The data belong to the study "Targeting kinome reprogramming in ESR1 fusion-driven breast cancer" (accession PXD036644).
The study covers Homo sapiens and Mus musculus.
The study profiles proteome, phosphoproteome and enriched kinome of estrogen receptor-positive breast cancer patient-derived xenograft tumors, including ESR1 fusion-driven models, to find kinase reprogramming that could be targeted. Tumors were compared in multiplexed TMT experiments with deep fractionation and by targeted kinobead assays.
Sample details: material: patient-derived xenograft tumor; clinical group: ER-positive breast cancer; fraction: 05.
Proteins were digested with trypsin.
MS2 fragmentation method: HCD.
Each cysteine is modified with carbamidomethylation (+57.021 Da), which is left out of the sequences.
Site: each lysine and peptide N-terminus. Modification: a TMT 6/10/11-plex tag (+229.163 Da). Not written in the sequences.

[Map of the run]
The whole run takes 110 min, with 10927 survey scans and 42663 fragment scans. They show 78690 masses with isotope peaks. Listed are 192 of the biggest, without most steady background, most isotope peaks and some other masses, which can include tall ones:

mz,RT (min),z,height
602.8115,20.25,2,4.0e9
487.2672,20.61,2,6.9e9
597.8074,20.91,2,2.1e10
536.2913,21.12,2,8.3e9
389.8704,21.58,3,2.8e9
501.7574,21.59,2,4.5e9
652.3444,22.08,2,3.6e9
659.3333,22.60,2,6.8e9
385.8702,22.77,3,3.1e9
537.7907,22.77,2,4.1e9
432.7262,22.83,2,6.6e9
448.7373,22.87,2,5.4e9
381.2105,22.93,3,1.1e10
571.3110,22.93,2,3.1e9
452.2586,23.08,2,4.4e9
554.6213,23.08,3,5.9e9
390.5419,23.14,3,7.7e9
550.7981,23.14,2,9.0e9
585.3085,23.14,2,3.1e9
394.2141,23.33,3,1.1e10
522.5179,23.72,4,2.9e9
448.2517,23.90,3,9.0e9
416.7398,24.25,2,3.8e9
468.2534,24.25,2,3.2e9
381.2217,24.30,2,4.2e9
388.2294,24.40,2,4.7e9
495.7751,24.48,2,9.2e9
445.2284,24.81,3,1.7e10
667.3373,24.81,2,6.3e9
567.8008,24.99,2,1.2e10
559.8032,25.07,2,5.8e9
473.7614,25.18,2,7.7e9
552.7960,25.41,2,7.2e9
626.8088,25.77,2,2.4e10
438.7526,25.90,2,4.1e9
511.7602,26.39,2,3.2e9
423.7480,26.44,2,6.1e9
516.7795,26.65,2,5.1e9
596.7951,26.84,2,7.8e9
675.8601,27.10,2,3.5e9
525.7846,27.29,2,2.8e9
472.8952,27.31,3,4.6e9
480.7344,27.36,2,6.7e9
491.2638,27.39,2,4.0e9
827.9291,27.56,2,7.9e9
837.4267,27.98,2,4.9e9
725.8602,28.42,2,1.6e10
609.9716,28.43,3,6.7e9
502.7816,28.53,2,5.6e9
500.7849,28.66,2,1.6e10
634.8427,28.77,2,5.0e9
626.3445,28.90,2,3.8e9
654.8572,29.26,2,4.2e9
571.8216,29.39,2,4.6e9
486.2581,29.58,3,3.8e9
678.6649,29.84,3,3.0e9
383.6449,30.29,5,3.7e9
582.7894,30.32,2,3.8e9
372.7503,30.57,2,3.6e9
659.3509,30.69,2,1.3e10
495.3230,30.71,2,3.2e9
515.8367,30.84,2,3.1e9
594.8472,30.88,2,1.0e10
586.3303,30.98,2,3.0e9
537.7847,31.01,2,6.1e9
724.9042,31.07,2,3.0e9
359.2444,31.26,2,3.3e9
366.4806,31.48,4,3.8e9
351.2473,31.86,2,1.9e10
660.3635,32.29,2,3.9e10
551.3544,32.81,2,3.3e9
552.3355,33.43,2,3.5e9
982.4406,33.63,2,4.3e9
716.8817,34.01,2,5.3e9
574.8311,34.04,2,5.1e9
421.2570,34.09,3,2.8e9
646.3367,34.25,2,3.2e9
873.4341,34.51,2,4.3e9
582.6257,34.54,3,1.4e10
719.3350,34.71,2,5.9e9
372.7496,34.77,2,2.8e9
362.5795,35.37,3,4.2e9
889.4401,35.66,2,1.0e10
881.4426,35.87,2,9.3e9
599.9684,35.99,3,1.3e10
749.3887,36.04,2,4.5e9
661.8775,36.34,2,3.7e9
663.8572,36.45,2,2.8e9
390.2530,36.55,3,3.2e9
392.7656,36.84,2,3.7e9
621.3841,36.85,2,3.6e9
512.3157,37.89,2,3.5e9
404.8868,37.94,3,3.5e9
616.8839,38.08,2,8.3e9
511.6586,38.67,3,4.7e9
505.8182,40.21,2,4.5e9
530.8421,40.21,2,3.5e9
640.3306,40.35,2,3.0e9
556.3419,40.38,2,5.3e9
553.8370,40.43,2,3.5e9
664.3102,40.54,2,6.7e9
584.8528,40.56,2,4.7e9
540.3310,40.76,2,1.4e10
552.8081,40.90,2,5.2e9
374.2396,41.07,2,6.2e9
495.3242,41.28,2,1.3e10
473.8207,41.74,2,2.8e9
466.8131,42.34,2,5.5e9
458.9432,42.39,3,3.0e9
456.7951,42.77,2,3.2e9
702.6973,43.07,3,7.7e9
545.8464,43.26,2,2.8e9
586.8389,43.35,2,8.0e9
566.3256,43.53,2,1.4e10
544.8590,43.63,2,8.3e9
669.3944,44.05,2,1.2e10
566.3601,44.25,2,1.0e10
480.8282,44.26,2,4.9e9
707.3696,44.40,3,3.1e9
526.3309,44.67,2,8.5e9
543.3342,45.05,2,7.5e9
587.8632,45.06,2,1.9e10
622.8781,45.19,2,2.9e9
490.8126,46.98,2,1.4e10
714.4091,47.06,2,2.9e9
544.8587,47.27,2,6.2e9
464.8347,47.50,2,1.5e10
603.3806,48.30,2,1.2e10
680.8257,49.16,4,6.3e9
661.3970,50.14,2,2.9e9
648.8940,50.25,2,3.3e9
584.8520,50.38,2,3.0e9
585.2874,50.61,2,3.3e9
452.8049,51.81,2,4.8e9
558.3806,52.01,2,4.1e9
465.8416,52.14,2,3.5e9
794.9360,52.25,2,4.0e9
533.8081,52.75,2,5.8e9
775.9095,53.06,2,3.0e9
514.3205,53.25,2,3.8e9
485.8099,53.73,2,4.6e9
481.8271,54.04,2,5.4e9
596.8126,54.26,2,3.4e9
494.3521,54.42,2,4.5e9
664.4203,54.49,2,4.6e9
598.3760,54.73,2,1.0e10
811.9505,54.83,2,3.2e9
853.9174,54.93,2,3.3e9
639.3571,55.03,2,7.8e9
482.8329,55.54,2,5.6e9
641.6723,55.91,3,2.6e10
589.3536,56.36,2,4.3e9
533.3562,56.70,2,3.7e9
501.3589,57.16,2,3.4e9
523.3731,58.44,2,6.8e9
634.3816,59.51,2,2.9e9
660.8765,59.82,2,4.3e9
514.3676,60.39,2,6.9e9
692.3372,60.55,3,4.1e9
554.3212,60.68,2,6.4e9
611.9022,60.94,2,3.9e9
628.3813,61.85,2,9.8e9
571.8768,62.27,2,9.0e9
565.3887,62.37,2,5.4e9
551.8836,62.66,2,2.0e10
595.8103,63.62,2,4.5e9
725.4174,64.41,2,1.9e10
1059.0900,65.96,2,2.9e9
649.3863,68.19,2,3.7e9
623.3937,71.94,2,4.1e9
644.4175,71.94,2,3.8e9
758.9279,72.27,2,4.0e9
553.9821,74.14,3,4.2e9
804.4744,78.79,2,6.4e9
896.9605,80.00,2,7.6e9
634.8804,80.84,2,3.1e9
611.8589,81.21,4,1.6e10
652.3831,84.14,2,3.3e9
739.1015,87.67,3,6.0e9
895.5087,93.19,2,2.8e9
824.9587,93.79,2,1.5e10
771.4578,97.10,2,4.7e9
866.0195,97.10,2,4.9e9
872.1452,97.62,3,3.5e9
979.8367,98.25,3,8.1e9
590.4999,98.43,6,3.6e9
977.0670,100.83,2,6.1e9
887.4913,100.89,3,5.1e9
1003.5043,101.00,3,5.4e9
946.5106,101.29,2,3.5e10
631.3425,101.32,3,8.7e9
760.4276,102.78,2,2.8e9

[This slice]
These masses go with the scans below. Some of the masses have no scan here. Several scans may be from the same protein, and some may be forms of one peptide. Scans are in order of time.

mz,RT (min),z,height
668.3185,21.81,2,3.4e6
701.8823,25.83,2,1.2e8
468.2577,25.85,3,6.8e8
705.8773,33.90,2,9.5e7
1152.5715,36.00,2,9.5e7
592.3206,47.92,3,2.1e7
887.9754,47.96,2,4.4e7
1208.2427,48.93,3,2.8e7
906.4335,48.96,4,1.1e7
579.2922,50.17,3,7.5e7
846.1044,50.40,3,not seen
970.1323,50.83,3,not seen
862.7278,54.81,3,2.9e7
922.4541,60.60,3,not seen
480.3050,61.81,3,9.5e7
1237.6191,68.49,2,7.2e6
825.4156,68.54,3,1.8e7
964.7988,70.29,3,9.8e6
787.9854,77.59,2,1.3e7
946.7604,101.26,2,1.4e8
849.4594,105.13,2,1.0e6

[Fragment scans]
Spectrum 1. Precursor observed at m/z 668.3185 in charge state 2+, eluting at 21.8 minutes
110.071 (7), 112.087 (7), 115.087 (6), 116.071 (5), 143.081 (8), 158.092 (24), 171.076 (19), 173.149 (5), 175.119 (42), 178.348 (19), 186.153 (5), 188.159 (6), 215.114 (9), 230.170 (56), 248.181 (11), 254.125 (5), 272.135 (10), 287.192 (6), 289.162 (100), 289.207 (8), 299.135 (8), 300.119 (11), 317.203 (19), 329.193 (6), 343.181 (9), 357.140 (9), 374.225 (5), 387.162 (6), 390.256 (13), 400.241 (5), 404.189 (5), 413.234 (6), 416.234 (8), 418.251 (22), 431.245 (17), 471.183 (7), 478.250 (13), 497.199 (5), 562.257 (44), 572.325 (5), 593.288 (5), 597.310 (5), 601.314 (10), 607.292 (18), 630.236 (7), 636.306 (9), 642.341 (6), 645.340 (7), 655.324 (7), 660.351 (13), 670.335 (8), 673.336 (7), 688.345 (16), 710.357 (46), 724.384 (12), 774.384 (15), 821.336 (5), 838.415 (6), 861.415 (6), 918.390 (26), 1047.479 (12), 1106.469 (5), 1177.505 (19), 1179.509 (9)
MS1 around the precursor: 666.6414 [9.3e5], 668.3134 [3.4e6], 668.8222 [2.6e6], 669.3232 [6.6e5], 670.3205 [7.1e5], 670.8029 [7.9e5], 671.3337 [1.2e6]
Sequence: STPGSN[Deamidated]SADGGR
Probability correct: 0.98
Annotation: {"112.087": "R-NH3 immonium", "158.092": "y1-NH3", "175.119": "y1", "215.114": "y2-NH3", "230.170": "tag ion", "272.135": "y3-NH3", "289.162": "y3", "289.207": "a1", "317.203": "b1", "357.140": "internal PGSN[Deamidated]", "387.162": "y4-NH3", "390.256": "a2", "400.241": "b2-H2O", "404.189": "y4", "418.251": "b2", "562.257": "y6", "572.325": "b4", "774.384": "b6", "821.336": "y9", "861.415": "b7", "918.390": "y10", "1047.479": "b9"}

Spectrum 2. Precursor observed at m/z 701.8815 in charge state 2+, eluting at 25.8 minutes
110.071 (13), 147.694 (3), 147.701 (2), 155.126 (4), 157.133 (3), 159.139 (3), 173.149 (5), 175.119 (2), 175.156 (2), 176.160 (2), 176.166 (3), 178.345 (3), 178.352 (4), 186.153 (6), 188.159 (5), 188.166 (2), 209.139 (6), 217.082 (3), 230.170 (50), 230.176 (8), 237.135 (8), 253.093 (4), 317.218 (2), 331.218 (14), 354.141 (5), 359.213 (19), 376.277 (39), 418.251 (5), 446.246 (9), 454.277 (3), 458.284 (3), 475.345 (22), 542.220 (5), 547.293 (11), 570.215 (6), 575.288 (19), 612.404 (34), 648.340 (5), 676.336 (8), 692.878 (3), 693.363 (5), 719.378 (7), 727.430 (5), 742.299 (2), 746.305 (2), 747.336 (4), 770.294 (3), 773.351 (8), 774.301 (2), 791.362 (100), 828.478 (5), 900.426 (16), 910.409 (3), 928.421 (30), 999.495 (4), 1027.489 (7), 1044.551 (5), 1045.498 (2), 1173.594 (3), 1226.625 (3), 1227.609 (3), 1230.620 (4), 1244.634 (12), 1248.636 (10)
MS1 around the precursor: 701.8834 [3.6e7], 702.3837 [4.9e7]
Sequence: ESETDHVK
Probability correct: 0.99
Annotation: {"110.071": "H immonium", "209.139": "internal HV-CO", "217.082": "internal SE", "230.170": "tag ion", "237.135": "internal HV", "253.093": "internal DH", "331.218": "a1", "354.141": "internal TDH", "359.213": "b1", "376.277": "y1", "418.251": "a2", "446.246": "b2", "475.345": "y2", "547.293": "a3", "575.288": "b3", "612.404": "y3", "648.340": "a4", "676.336": "b4", "692.878": "precursor-H2O^2", "727.430": "y4", "773.351": "b5-H2O", "791.362": "b5", "828.478": "y5", "900.426": "a6", "910.409": "b6-H2O", "928.421": "b6", "999.495": "a7", "1027.489": "b7", "1044.551": "y7"}

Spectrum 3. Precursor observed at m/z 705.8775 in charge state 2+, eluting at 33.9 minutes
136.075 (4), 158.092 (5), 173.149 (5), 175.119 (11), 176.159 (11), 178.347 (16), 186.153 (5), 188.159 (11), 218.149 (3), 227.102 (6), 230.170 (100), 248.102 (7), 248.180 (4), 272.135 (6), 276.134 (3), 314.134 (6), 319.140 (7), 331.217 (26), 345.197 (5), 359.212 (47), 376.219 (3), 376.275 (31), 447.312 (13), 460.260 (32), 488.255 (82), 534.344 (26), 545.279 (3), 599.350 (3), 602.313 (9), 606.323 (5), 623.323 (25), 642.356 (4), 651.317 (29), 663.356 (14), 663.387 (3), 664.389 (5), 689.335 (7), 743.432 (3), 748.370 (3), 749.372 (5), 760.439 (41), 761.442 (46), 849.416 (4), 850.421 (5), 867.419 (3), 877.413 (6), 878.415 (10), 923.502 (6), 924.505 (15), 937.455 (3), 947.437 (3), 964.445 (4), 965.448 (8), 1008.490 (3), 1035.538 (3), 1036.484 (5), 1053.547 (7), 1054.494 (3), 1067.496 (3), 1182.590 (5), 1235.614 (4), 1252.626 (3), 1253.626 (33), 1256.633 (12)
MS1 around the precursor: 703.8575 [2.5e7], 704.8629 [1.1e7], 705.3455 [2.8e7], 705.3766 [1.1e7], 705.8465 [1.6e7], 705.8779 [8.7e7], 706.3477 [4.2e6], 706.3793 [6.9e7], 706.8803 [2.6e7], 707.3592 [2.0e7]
Sequence: EEYPESAK
Probability correct: 0.99
Annotation: {"136.075": "Y immonium", "227.102": "internal PE", "230.170": "tag ion", "314.134": "internal PES", "331.217": "a1", "359.212": "b1", "376.275": "y1", "447.312": "y2", "460.260": "a2", "488.255": "b2", "534.344": "y3", "623.323": "a3", "651.317": "b3", "663.387": "y4", "748.370": "b4", "760.439": "y5", "849.416": "a5", "877.413": "b5", "923.502": "y6", "964.445": "b6"}

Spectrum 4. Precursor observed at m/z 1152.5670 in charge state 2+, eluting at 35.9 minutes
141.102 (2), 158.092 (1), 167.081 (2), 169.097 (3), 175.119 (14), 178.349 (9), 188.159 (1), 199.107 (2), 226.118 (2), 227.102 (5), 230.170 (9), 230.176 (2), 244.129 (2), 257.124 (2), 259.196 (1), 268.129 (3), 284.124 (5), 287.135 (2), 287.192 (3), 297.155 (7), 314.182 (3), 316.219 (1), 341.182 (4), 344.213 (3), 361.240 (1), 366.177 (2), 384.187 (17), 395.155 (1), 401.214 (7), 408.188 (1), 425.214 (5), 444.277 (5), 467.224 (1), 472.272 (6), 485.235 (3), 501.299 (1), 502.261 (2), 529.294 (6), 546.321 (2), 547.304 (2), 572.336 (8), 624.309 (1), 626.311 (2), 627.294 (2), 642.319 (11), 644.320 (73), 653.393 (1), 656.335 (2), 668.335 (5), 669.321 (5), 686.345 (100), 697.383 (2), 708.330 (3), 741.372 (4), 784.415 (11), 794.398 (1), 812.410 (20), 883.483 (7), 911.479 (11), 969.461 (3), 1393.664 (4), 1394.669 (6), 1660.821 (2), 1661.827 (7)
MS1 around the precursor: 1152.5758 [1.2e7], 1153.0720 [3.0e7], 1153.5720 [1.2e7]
Sequence: GGQGDPAVPAQQPADPSTPER
Probability correct: 0.99
Annotation: {"141.102": "internal PA-CO", "158.092": "y1-NH3", "169.097": "internal PA", "175.119": "y1", "199.107": "internal TP", "226.118": "internal QP", "227.102": "internal PE", "230.170": "tag ion", "257.124": "internal QQ", "259.196": "a1", "284.124": "internal DPA", "287.135": "y2-NH3", "287.192": "b1", "297.155": "internal PAQ", "316.219": "a2", "344.213": "b2", "384.187": "y3-NH3", "401.214": "y3", "425.214": "internal PAQQ", "444.277": "a3", "472.272": "b3", "485.235": "y4-NH3", "501.299": "a4", "502.261": "y4", "529.294": "b4", "626.311": "b5-H2O", "627.294": "b5-NH3", "644.320": "b5", "668.335": "y6-H2O", "669.321": "y6-NH3", "686.345": "y6", "741.372": "b6", "784.415": "a7", "794.398": "b7-H2O", "812.410": "b7", "883.483": "a8", "911.479": "b8", "969.461": "y9", "1393.664": "y13", "1394.669": "y13 iso1", "1660.821": "y16"}

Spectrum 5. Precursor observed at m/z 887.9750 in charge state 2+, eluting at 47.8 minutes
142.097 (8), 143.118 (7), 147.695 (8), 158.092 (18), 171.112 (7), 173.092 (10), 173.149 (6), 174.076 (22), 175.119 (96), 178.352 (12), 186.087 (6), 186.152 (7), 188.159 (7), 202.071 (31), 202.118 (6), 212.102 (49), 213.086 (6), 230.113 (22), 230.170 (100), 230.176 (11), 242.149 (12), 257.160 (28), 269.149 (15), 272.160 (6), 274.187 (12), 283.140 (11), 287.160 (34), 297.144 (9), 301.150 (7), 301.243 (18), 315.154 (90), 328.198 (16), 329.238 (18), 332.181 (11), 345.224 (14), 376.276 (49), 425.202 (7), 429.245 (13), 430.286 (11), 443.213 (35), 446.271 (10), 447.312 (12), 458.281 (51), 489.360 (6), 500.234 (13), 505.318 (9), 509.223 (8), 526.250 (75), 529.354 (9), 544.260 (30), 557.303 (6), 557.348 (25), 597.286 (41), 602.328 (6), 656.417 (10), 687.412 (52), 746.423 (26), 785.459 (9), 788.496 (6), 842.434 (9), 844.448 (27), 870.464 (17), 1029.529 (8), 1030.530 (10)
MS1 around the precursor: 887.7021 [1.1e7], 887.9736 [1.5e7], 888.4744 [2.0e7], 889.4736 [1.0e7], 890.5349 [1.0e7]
Sequence: VEVVEEDGPSEK
Probability correct: 0.99
Annotation: {"230.170": "tag ion", "301.243": "a1", "329.238": "b1", "376.276": "y1", "430.286": "a2", "458.281": "b2", "505.318": "y2", "529.354": "a3", "557.348": "b3", "656.417": "b4", "746.423": "y5", "785.459": "b5", "1029.529": "b7"}

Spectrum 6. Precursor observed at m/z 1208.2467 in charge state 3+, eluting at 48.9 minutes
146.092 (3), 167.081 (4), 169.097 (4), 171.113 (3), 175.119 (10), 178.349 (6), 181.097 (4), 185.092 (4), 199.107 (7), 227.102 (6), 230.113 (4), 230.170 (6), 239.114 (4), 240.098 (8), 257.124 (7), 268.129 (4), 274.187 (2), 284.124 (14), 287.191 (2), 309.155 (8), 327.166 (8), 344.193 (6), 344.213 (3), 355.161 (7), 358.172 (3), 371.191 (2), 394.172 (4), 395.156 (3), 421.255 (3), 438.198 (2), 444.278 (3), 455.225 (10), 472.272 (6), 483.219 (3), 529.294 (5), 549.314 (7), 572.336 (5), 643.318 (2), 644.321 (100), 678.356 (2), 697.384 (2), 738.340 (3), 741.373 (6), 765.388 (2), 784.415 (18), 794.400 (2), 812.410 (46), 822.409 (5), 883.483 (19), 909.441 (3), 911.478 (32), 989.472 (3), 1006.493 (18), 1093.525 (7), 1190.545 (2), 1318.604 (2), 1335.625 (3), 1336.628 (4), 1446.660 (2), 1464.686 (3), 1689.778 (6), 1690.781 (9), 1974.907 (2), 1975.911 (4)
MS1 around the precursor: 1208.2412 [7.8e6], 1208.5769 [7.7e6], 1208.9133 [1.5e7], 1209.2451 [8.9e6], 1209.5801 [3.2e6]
Sequence: GGQGDPAVPTQQPADPSTPEQQNSPSGSEQFVR
Probability correct: 0.99
Annotation: {"167.081": "internal PS-H2O", "169.097": "internal PA", "171.113": "internal AV", "175.119": "y1", "181.097": "internal PT-H2O", "185.092": "internal PS", "199.107": "internal PT", "227.102": "internal PE", "230.113": "internal TQ", "230.170": "tag ion", "257.124": "internal QQ", "274.187": "y2", "284.124": "internal DPA", "287.191": "b1", "309.155": "internal PTQ-H2O", "327.166": "internal PTQ", "344.213": "b2", "355.161": "internal PEQ", "358.172": "internal TQQ", "421.255": "y3", "444.278": "a3", "455.225": "y8^2", "472.272": "b3", "483.219": "internal PEQQ", "529.294": "b4", "549.314": "y4", "644.321": "b5", "678.356": "y5", "741.373": "b6", "765.388": "y6", "784.415": "a7", "794.400": "b7-H2O", "812.410": "b7", "822.409": "y7", "883.483": "a8", "909.441": "y8", "911.478": "b8", "989.472": "y9-NH3", "1006.493": "y9", "1093.525": "y10", "1190.545": "y11-NH3", "1318.604": "y12-NH3", "1335.625": "y12", "1336.628": "y12 iso1", "1446.660": "y13-NH3", "1689.778": "y15", "1690.781": "y15 iso1", "1974.907": "y18", "1975.911": "y18 iso1"}

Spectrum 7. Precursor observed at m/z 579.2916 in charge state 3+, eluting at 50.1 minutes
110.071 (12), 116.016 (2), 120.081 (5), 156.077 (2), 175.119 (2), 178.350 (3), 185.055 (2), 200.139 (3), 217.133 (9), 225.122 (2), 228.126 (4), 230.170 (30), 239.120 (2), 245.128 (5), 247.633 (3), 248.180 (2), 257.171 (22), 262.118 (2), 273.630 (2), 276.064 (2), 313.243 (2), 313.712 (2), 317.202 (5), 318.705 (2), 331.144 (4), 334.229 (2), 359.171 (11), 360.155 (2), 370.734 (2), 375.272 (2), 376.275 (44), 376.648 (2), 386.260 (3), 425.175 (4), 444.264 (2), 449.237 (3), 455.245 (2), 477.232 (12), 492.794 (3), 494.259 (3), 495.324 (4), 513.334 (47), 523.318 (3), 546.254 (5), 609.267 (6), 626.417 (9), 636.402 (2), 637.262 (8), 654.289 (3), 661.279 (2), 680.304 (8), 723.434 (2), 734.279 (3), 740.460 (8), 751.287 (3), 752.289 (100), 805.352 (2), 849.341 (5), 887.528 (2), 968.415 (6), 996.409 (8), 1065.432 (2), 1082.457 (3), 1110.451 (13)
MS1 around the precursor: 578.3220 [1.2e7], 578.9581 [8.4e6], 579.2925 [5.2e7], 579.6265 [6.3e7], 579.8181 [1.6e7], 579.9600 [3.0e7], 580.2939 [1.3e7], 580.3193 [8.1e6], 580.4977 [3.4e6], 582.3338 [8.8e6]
Sequence: SCCDPFNIHK
Probability correct: 0.99
Annotation: {"110.071": "H immonium", "120.081": "F immonium", "217.133": "internal PF-CO", "230.170": "tag ion", "245.128": "internal PF", "257.171": "y2^2", "262.118": "internal FN", "276.064": "internal CD", "313.712": "y3^2", "317.202": "b1", "359.171": "internal PFN", "360.155": "internal DPF", "370.734": "y4^2", "376.275": "y1", "444.264": "y5^2", "449.237": "a2", "477.232": "b2", "492.794": "y6^2", "495.324": "y2-H2O", "513.334": "y2", "609.267": "a3", "626.417": "y3", "637.262": "b3", "723.434": "y4-NH3", "734.279": "b4-H2O", "740.460": "y4", "752.289": "b4", "849.341": "b5", "887.528": "y5", "968.415": "a6", "996.409": "b6", "1082.457": "a7", "1110.451": "b7"}

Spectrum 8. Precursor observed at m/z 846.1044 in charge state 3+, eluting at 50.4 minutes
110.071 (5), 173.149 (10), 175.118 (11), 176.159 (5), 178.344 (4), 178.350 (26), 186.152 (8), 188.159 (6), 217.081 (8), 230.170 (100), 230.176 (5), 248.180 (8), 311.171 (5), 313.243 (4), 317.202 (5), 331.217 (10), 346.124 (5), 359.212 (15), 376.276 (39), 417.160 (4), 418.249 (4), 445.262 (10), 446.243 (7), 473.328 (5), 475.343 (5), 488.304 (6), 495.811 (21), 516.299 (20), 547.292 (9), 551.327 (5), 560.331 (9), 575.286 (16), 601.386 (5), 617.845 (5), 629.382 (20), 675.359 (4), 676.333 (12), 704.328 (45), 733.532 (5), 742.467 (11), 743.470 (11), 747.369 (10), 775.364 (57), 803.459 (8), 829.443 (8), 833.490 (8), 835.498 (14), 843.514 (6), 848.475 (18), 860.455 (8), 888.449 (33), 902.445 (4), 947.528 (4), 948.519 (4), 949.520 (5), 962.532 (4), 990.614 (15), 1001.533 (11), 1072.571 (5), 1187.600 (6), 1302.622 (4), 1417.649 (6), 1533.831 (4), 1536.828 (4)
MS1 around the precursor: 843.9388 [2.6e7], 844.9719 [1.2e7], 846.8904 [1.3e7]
Sequence: ESEEAILADDDEPCKK
Probability correct: 0.99
Annotation: {"217.081": "internal SE", "230.170": "tag ion", "331.217": "a1", "346.124": "internal SEE", "359.212": "b1", "376.276": "y1", "417.160": "internal SEEA", "418.249": "a2", "446.243": "b2", "495.811": "y4^2", "547.292": "a3", "551.327": "y5-H2O^2", "560.331": "y5^2", "575.286": "b3", "617.845": "y6^2", "675.359": "y7^2", "676.333": "a4", "704.328": "b4", "733.532": "y2", "747.369": "a5", "775.364": "b5", "860.455": "a6", "888.449": "b6", "990.614": "y4", "1001.533": "b7", "1072.571": "b8", "1187.600": "b9", "1302.622": "b10", "1417.649": "b11"}

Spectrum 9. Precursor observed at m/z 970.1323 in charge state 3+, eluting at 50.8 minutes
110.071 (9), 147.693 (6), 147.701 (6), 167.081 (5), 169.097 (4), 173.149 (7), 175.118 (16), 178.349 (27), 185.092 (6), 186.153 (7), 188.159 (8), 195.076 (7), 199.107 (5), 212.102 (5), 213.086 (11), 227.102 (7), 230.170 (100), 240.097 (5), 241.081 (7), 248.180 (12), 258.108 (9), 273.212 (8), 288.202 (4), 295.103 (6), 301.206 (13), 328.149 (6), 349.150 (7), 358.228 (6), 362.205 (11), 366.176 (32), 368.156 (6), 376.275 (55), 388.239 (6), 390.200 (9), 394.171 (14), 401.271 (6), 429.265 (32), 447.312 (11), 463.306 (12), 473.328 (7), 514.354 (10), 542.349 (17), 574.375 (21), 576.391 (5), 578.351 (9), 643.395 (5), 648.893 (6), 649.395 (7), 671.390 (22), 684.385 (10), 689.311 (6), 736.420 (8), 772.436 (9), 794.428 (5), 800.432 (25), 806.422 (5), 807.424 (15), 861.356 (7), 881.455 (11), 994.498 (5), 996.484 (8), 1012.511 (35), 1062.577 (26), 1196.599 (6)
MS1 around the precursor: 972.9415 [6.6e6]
Sequence: AQIEEPDPPEM[Oxidation]ETSLDSSEMAK
Probability correct: 0.99
Annotation: {"230.170": "tag ion", "273.212": "a1", "301.206": "b1", "376.275": "y1", "401.271": "a2", "429.265": "b2", "447.312": "y2", "514.354": "a3", "542.349": "b3", "578.351": "y3", "643.395": "a4", "671.390": "b4", "772.436": "a5", "794.428": "y5", "800.432": "b5", "881.455": "y6", "994.498": "b7-H2O", "996.484": "y7", "1012.511": "b7", "1196.599": "y9"}

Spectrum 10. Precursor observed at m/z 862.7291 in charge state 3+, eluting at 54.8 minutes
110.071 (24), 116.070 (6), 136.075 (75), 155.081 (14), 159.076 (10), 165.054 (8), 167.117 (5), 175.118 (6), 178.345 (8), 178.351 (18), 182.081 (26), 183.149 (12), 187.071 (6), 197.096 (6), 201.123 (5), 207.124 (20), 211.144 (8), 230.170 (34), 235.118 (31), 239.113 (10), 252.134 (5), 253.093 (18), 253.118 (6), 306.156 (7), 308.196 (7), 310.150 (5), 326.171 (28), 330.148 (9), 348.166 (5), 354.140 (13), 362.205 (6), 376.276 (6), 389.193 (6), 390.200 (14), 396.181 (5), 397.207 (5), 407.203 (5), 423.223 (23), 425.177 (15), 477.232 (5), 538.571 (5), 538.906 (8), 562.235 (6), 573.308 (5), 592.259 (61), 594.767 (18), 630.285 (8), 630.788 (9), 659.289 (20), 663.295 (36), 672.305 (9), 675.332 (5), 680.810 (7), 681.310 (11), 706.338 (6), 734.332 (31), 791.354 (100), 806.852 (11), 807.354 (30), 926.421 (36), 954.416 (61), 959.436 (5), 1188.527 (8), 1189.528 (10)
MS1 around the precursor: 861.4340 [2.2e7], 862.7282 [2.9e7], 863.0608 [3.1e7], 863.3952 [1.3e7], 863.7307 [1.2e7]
Sequence: CSDAAGYPHATHDLEGPPLDAY
Probability correct: 0.99
Annotation: {"110.071": "H immonium", "136.075": "Y immonium", "155.081": "internal GP", "159.076": "internal DA-CO", "182.081": "y1", "183.149": "internal PL-CO", "187.071": "internal DA", "207.124": "internal PH-CO", "211.144": "internal PL", "230.170": "tag ion", "235.118": "internal PH", "239.113": "internal TH", "252.134": "internal GPP", "253.093": "internal HD", "253.118": "y2", "306.156": "internal PHA", "308.196": "internal PPL", "310.150": "internal HAT", "326.171": "internal PLD", "354.140": "internal THD", "362.205": "a1", "390.200": "b1", "397.207": "internal LEGP", "407.203": "internal PHAT", "423.223": "internal PPLD", "425.177": "internal ATHD", "477.232": "b2", "592.259": "b3", "594.767": "b9^2", "630.285": "b10^2", "630.788": "b10^2 iso1", "659.289": "internal PHATHD", "663.295": "b4", "675.332": "y6", "680.810": "b11^2", "681.310": "b11^2 iso1", "706.338": "a5", "734.332": "b5", "791.354": "b6", "806.852": "b13^2", "926.421": "a7", "954.416": "b7", "1188.527": "b9", "1189.528": "b9 iso1"}

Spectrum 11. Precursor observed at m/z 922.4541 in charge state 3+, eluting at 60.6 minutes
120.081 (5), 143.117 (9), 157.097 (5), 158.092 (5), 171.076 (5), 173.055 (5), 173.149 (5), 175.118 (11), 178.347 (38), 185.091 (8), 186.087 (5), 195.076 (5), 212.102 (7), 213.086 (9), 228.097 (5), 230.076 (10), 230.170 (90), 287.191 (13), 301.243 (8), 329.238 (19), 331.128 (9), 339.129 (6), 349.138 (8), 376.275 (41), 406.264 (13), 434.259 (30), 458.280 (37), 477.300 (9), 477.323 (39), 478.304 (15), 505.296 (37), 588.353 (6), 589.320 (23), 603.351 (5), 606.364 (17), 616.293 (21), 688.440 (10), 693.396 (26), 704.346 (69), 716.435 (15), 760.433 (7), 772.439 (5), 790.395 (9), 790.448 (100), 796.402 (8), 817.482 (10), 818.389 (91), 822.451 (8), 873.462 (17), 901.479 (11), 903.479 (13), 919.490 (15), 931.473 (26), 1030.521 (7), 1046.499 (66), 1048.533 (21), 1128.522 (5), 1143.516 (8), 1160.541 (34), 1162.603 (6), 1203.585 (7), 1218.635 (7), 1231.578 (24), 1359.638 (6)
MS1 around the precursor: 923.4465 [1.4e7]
Sequence: VEMDNLDNAQTSGIEEPSETK
Probability correct: 0.99
Annotation: {"157.097": "internal PS-CO", "158.092": "internal NA-CO", "185.091": "internal PS", "186.087": "internal NA", "230.076": "internal DN", "230.170": "tag ion", "301.243": "a1", "329.238": "b1", "376.275": "y1", "458.280": "b2", "477.323": "y2", "588.353": "y3-H2O", "589.320": "b3", "606.364": "y3", "693.396": "y4", "704.346": "b4", "772.439": "y5-H2O", "790.395": "a5", "790.448": "y5", "818.389": "b5", "901.479": "y6-H2O", "903.479": "a6", "919.490": "y6", "931.473": "b6", "1030.521": "y7-H2O", "1046.499": "b7", "1048.533": "y7", "1143.516": "b8-NH3", "1160.541": "b8", "1203.585": "a9", "1218.635": "y9", "1231.578": "b9", "1359.638": "b10"}

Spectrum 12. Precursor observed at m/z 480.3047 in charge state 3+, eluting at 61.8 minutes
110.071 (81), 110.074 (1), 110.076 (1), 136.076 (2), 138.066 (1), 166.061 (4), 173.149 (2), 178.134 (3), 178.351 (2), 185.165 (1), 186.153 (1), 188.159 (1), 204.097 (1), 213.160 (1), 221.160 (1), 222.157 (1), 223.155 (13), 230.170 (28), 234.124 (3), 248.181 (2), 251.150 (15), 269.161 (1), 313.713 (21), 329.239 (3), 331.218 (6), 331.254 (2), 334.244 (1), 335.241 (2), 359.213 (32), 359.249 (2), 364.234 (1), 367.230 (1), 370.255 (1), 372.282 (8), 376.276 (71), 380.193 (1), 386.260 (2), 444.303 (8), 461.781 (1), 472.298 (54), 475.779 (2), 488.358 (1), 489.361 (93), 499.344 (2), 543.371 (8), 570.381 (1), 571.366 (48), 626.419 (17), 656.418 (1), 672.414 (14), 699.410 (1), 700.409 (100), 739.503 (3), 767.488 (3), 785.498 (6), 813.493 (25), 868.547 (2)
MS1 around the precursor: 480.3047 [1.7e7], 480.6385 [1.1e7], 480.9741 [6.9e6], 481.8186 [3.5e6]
Sequence: ELVELHLK
Probability correct: 0.99
Annotation: {"110.071": "H immonium", "185.165": "internal LV-CO", "213.160": "internal LV", "223.155": "internal LH-CO", "230.170": "tag ion", "251.150": "internal LH", "313.713": "y3^2", "331.218": "a1", "359.213": "b1", "359.249": "y1-NH3", "364.234": "internal LHL", "370.255": "y4^2", "376.276": "y1", "380.193": "internal ELH", "444.303": "a2", "472.298": "b2", "475.779": "b6^2", "489.361": "y2", "543.371": "a3", "571.366": "b3", "626.419": "y3", "672.414": "a4", "700.409": "b4", "739.503": "y4", "785.498": "a5", "813.493": "b5", "868.547": "y5"}

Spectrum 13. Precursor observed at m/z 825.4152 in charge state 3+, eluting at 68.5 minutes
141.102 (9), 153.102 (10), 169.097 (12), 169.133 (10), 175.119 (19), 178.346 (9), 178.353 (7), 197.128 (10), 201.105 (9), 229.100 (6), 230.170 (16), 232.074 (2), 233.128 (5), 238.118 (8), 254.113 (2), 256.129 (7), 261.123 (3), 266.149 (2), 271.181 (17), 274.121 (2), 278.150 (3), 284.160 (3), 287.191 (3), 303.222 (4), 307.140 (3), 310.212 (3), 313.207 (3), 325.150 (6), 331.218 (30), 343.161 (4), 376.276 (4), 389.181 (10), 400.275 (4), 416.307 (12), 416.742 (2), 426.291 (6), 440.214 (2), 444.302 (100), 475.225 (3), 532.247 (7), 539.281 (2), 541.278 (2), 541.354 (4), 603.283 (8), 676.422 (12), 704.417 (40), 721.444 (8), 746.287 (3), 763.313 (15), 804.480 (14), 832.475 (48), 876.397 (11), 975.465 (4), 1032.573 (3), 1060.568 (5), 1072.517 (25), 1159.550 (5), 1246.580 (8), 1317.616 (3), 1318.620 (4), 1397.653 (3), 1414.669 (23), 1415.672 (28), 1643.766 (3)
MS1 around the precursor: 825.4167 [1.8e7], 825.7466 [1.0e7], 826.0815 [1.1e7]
Sequence: TIPYQPMPASSPVICAGGQDR
Probability correct: 0.99
Annotation: {"141.102": "internal PA-CO", "169.097": "internal PA", "169.133": "internal PV-CO", "175.119": "y1", "197.128": "internal PV", "201.105": "internal PM-CO", "229.100": "internal PM", "230.170": "tag ion", "232.074": "internal CA", "233.128": "internal PY-CO", "238.118": "y4^2", "256.129": "internal PAS", "261.123": "internal PY", "266.149": "internal SPV-H2O", "274.121": "internal IC", "284.160": "internal SPV", "303.222": "a1", "310.212": "internal PVI", "331.218": "b1", "343.161": "internal PASS", "389.181": "internal PYQ", "416.307": "a2", "426.291": "b2-H2O", "440.214": "internal PASSP", "444.302": "b2", "475.225": "y4", "532.247": "y5", "539.281": "internal PASSPV", "541.278": "internal PVICA", "541.354": "b3", "603.283": "y6", "676.422": "a4", "704.417": "b4", "746.287": "y7-NH3", "763.313": "y7", "804.480": "a5", "832.475": "b5", "876.397": "y8", "975.465": "y9", "1032.573": "a7", "1060.568": "b7", "1072.517": "y10", "1159.550": "y11", "1246.580": "y12", "1317.616": "y13", "1318.620": "y13 iso1", "1397.653": "y14-NH3", "1414.669": "y14", "1415.672": "y14 iso1"}

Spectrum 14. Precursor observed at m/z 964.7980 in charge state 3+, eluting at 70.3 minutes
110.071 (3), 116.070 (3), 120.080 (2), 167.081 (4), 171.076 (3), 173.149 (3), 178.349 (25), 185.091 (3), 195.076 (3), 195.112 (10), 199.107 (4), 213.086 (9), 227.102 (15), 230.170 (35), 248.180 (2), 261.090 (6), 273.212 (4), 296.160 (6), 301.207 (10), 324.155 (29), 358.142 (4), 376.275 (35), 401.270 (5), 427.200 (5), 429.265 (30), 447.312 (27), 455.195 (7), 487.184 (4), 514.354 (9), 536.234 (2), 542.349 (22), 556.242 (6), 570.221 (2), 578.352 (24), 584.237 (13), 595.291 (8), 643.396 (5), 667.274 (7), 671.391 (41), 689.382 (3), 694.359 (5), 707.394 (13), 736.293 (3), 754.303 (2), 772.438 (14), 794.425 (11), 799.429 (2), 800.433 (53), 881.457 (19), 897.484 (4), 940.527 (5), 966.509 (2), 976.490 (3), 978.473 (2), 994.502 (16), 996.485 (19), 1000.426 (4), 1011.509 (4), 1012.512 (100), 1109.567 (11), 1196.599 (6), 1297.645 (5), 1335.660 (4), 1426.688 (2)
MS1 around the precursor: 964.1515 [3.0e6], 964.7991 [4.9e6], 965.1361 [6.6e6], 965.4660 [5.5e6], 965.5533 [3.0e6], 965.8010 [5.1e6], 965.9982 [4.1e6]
Relative to scan 9, this peptide measures about 16.00 Da lighter. Recurring here: that scan's b7, y1, y2, y3, y5, y6, y7 and y9.
Sequence: AQIEEPDPPEMETSLDSSEMAK
Probability correct: 0.99
Annotation: {"185.091": "internal PD-CO", "195.112": "internal PP", "199.107": "internal EP-CO", "213.086": "internal PD", "227.102": "internal EP", "230.170": "tag ion", "261.090": "internal EM", "273.212": "a1", "301.207": "b1", "324.155": "internal PPE", "358.142": "internal PEM", "376.275": "y1", "401.270": "a2", "429.265": "b2", "447.312": "y2", "455.195": "internal PPEM", "487.184": "internal PEME", "514.354": "a3", "536.234": "internal PDPPE", "542.349": "b3", "578.352": "y3", "584.237": "internal PPEME", "643.396": "a4", "667.274": "internal PDPPEM", "671.391": "b4", "689.382": "y4-H2O", "707.394": "y4", "772.438": "a5", "794.425": "y5", "800.433": "b5", "881.457": "y6", "897.484": "b6", "978.473": "y7-H2O", "994.502": "b7-H2O", "996.485": "y7", "1012.512": "b7", "1109.567": "b8", "1196.599": "y9", "1297.645": "y10", "1335.660": "b10", "1426.688": "y11"}

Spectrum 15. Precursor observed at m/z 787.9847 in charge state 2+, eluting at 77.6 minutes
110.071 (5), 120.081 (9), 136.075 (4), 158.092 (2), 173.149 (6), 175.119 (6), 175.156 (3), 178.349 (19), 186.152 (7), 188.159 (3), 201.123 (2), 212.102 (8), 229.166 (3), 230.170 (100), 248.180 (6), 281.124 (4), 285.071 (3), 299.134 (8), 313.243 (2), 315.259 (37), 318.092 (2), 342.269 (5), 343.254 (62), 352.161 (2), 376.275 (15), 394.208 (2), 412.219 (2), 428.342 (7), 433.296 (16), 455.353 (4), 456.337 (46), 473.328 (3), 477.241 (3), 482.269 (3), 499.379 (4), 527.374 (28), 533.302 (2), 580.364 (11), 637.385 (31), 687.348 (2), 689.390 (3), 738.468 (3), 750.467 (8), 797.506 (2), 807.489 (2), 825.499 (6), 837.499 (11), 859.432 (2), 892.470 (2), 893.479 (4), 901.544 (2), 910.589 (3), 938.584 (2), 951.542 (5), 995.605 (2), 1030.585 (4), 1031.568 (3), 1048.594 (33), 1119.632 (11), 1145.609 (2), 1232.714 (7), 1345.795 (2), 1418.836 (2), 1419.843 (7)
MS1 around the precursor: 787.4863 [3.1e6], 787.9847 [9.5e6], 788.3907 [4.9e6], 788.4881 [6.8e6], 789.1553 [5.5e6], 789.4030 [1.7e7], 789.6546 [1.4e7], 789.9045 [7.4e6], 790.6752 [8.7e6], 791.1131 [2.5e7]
Sequence: IIAPNSIGFGK
Probability correct: 0.99
Annotation: {"120.081": "F immonium", "201.123": "internal SI", "212.102": "internal PN", "230.170": "tag ion", "281.124": "internal PNS-H2O", "299.134": "internal PNS", "315.259": "a1", "343.254": "b1", "376.275": "y1", "412.219": "internal PNSI", "428.342": "a2", "433.296": "y2", "456.337": "b2", "499.379": "a3", "527.374": "b3", "580.364": "y3", "637.385": "y4", "738.468": "b5", "750.467": "y5", "797.506": "a6", "807.489": "b6-H2O", "825.499": "b6", "837.499": "y6", "910.589": "a7", "938.584": "b7", "951.542": "y7", "995.605": "b8", "1030.585": "y8-H2O", "1031.568": "y8-NH3", "1048.594": "y8", "1119.632": "y9", "1232.714": "y10"}

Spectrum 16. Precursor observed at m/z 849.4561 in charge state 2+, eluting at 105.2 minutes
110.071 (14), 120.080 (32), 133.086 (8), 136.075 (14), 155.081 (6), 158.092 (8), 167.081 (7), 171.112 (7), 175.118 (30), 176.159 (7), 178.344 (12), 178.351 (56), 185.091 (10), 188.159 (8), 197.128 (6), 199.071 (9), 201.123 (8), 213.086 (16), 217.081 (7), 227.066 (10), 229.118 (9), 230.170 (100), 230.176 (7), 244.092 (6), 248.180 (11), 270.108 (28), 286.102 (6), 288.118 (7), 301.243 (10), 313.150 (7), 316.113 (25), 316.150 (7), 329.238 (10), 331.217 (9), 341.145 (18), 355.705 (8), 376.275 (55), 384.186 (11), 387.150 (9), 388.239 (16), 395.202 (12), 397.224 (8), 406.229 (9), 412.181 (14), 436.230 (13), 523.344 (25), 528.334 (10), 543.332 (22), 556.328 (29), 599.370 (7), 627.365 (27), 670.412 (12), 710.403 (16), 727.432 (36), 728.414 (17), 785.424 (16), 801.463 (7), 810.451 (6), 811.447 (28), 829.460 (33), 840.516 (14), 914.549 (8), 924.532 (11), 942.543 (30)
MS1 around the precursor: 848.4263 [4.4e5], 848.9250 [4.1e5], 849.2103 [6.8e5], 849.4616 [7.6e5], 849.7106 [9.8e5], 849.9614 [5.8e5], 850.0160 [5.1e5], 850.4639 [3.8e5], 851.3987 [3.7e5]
Sequence: not identified

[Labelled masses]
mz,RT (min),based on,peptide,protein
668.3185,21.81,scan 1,STPGSN[Deamidated]SADGGR,ZNF185
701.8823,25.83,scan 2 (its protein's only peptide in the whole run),ESETDHVK,Apcs (rests on one peptide)
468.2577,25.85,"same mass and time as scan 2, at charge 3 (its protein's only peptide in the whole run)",ESETDHVK,Apcs (rests on one peptide)
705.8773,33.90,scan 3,EEYPESAK,DDAH1
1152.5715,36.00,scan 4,GGQGDPAVPAQQPADPSTPER,ZNF185
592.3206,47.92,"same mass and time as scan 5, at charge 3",VEVVEEDGPSEK,ZNF185
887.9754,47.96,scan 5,VEVVEEDGPSEK,ZNF185
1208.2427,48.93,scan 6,GGQGDPAVPTQQPADPSTPEQQNSPSGSEQFVR,ZNF185
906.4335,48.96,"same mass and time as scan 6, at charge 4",GGQGDPAVPTQQPADPSTPEQQNSPSGSEQFVR,ZNF185
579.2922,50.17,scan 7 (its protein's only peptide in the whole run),SCCDPFNIHK,ARL14EP (rests on one peptide)
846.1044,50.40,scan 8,ESEEAILADDDEPCKK,RSF1
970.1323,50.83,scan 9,AQIEEPDPPEM[Oxidation]ETSLDSSEMAK,RSF1
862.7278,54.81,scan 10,CSDAAGYPHATHDLEGPPLDAY,PCBP1
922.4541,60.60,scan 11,VEMDNLDNAQTSGIEEPSETK,RSF1
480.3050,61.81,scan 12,ELVELHLK,RSF1
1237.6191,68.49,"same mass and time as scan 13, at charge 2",TIPYQPMPASSPVICAGGQDR,PCBP1
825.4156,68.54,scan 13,TIPYQPMPASSPVICAGGQDR,PCBP1
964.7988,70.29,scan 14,AQIEEPDPPEMETSLDSSEMAK,RSF1
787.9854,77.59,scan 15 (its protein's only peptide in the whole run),IIAPNSIGFGK,TGFBR3 (rests on one peptide)
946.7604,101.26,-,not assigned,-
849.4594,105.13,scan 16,not assigned,-

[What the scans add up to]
- Scans 1, 4, 5 and 6: 4 peptides of Zinc finger protein 185 (ZNF185, O15231). These scans cover residues 219-230, 240-251, 430-450 and 496-528 of its 689 residues.
- Scans 8, 9, 11, 12 and 14: 4 peptides of Remodeling and spacing factor 1 (RSF1, Q96T23). These scans cover residues 66-73, 527-548, 678-698 and 881-896 of its 1441 residues.
- Scans 10 and 13: 2 peptides of Poly(rC)-binding protein 1 (PCBP1, Q15365). These scans cover residues 180-222 of its 356 residues.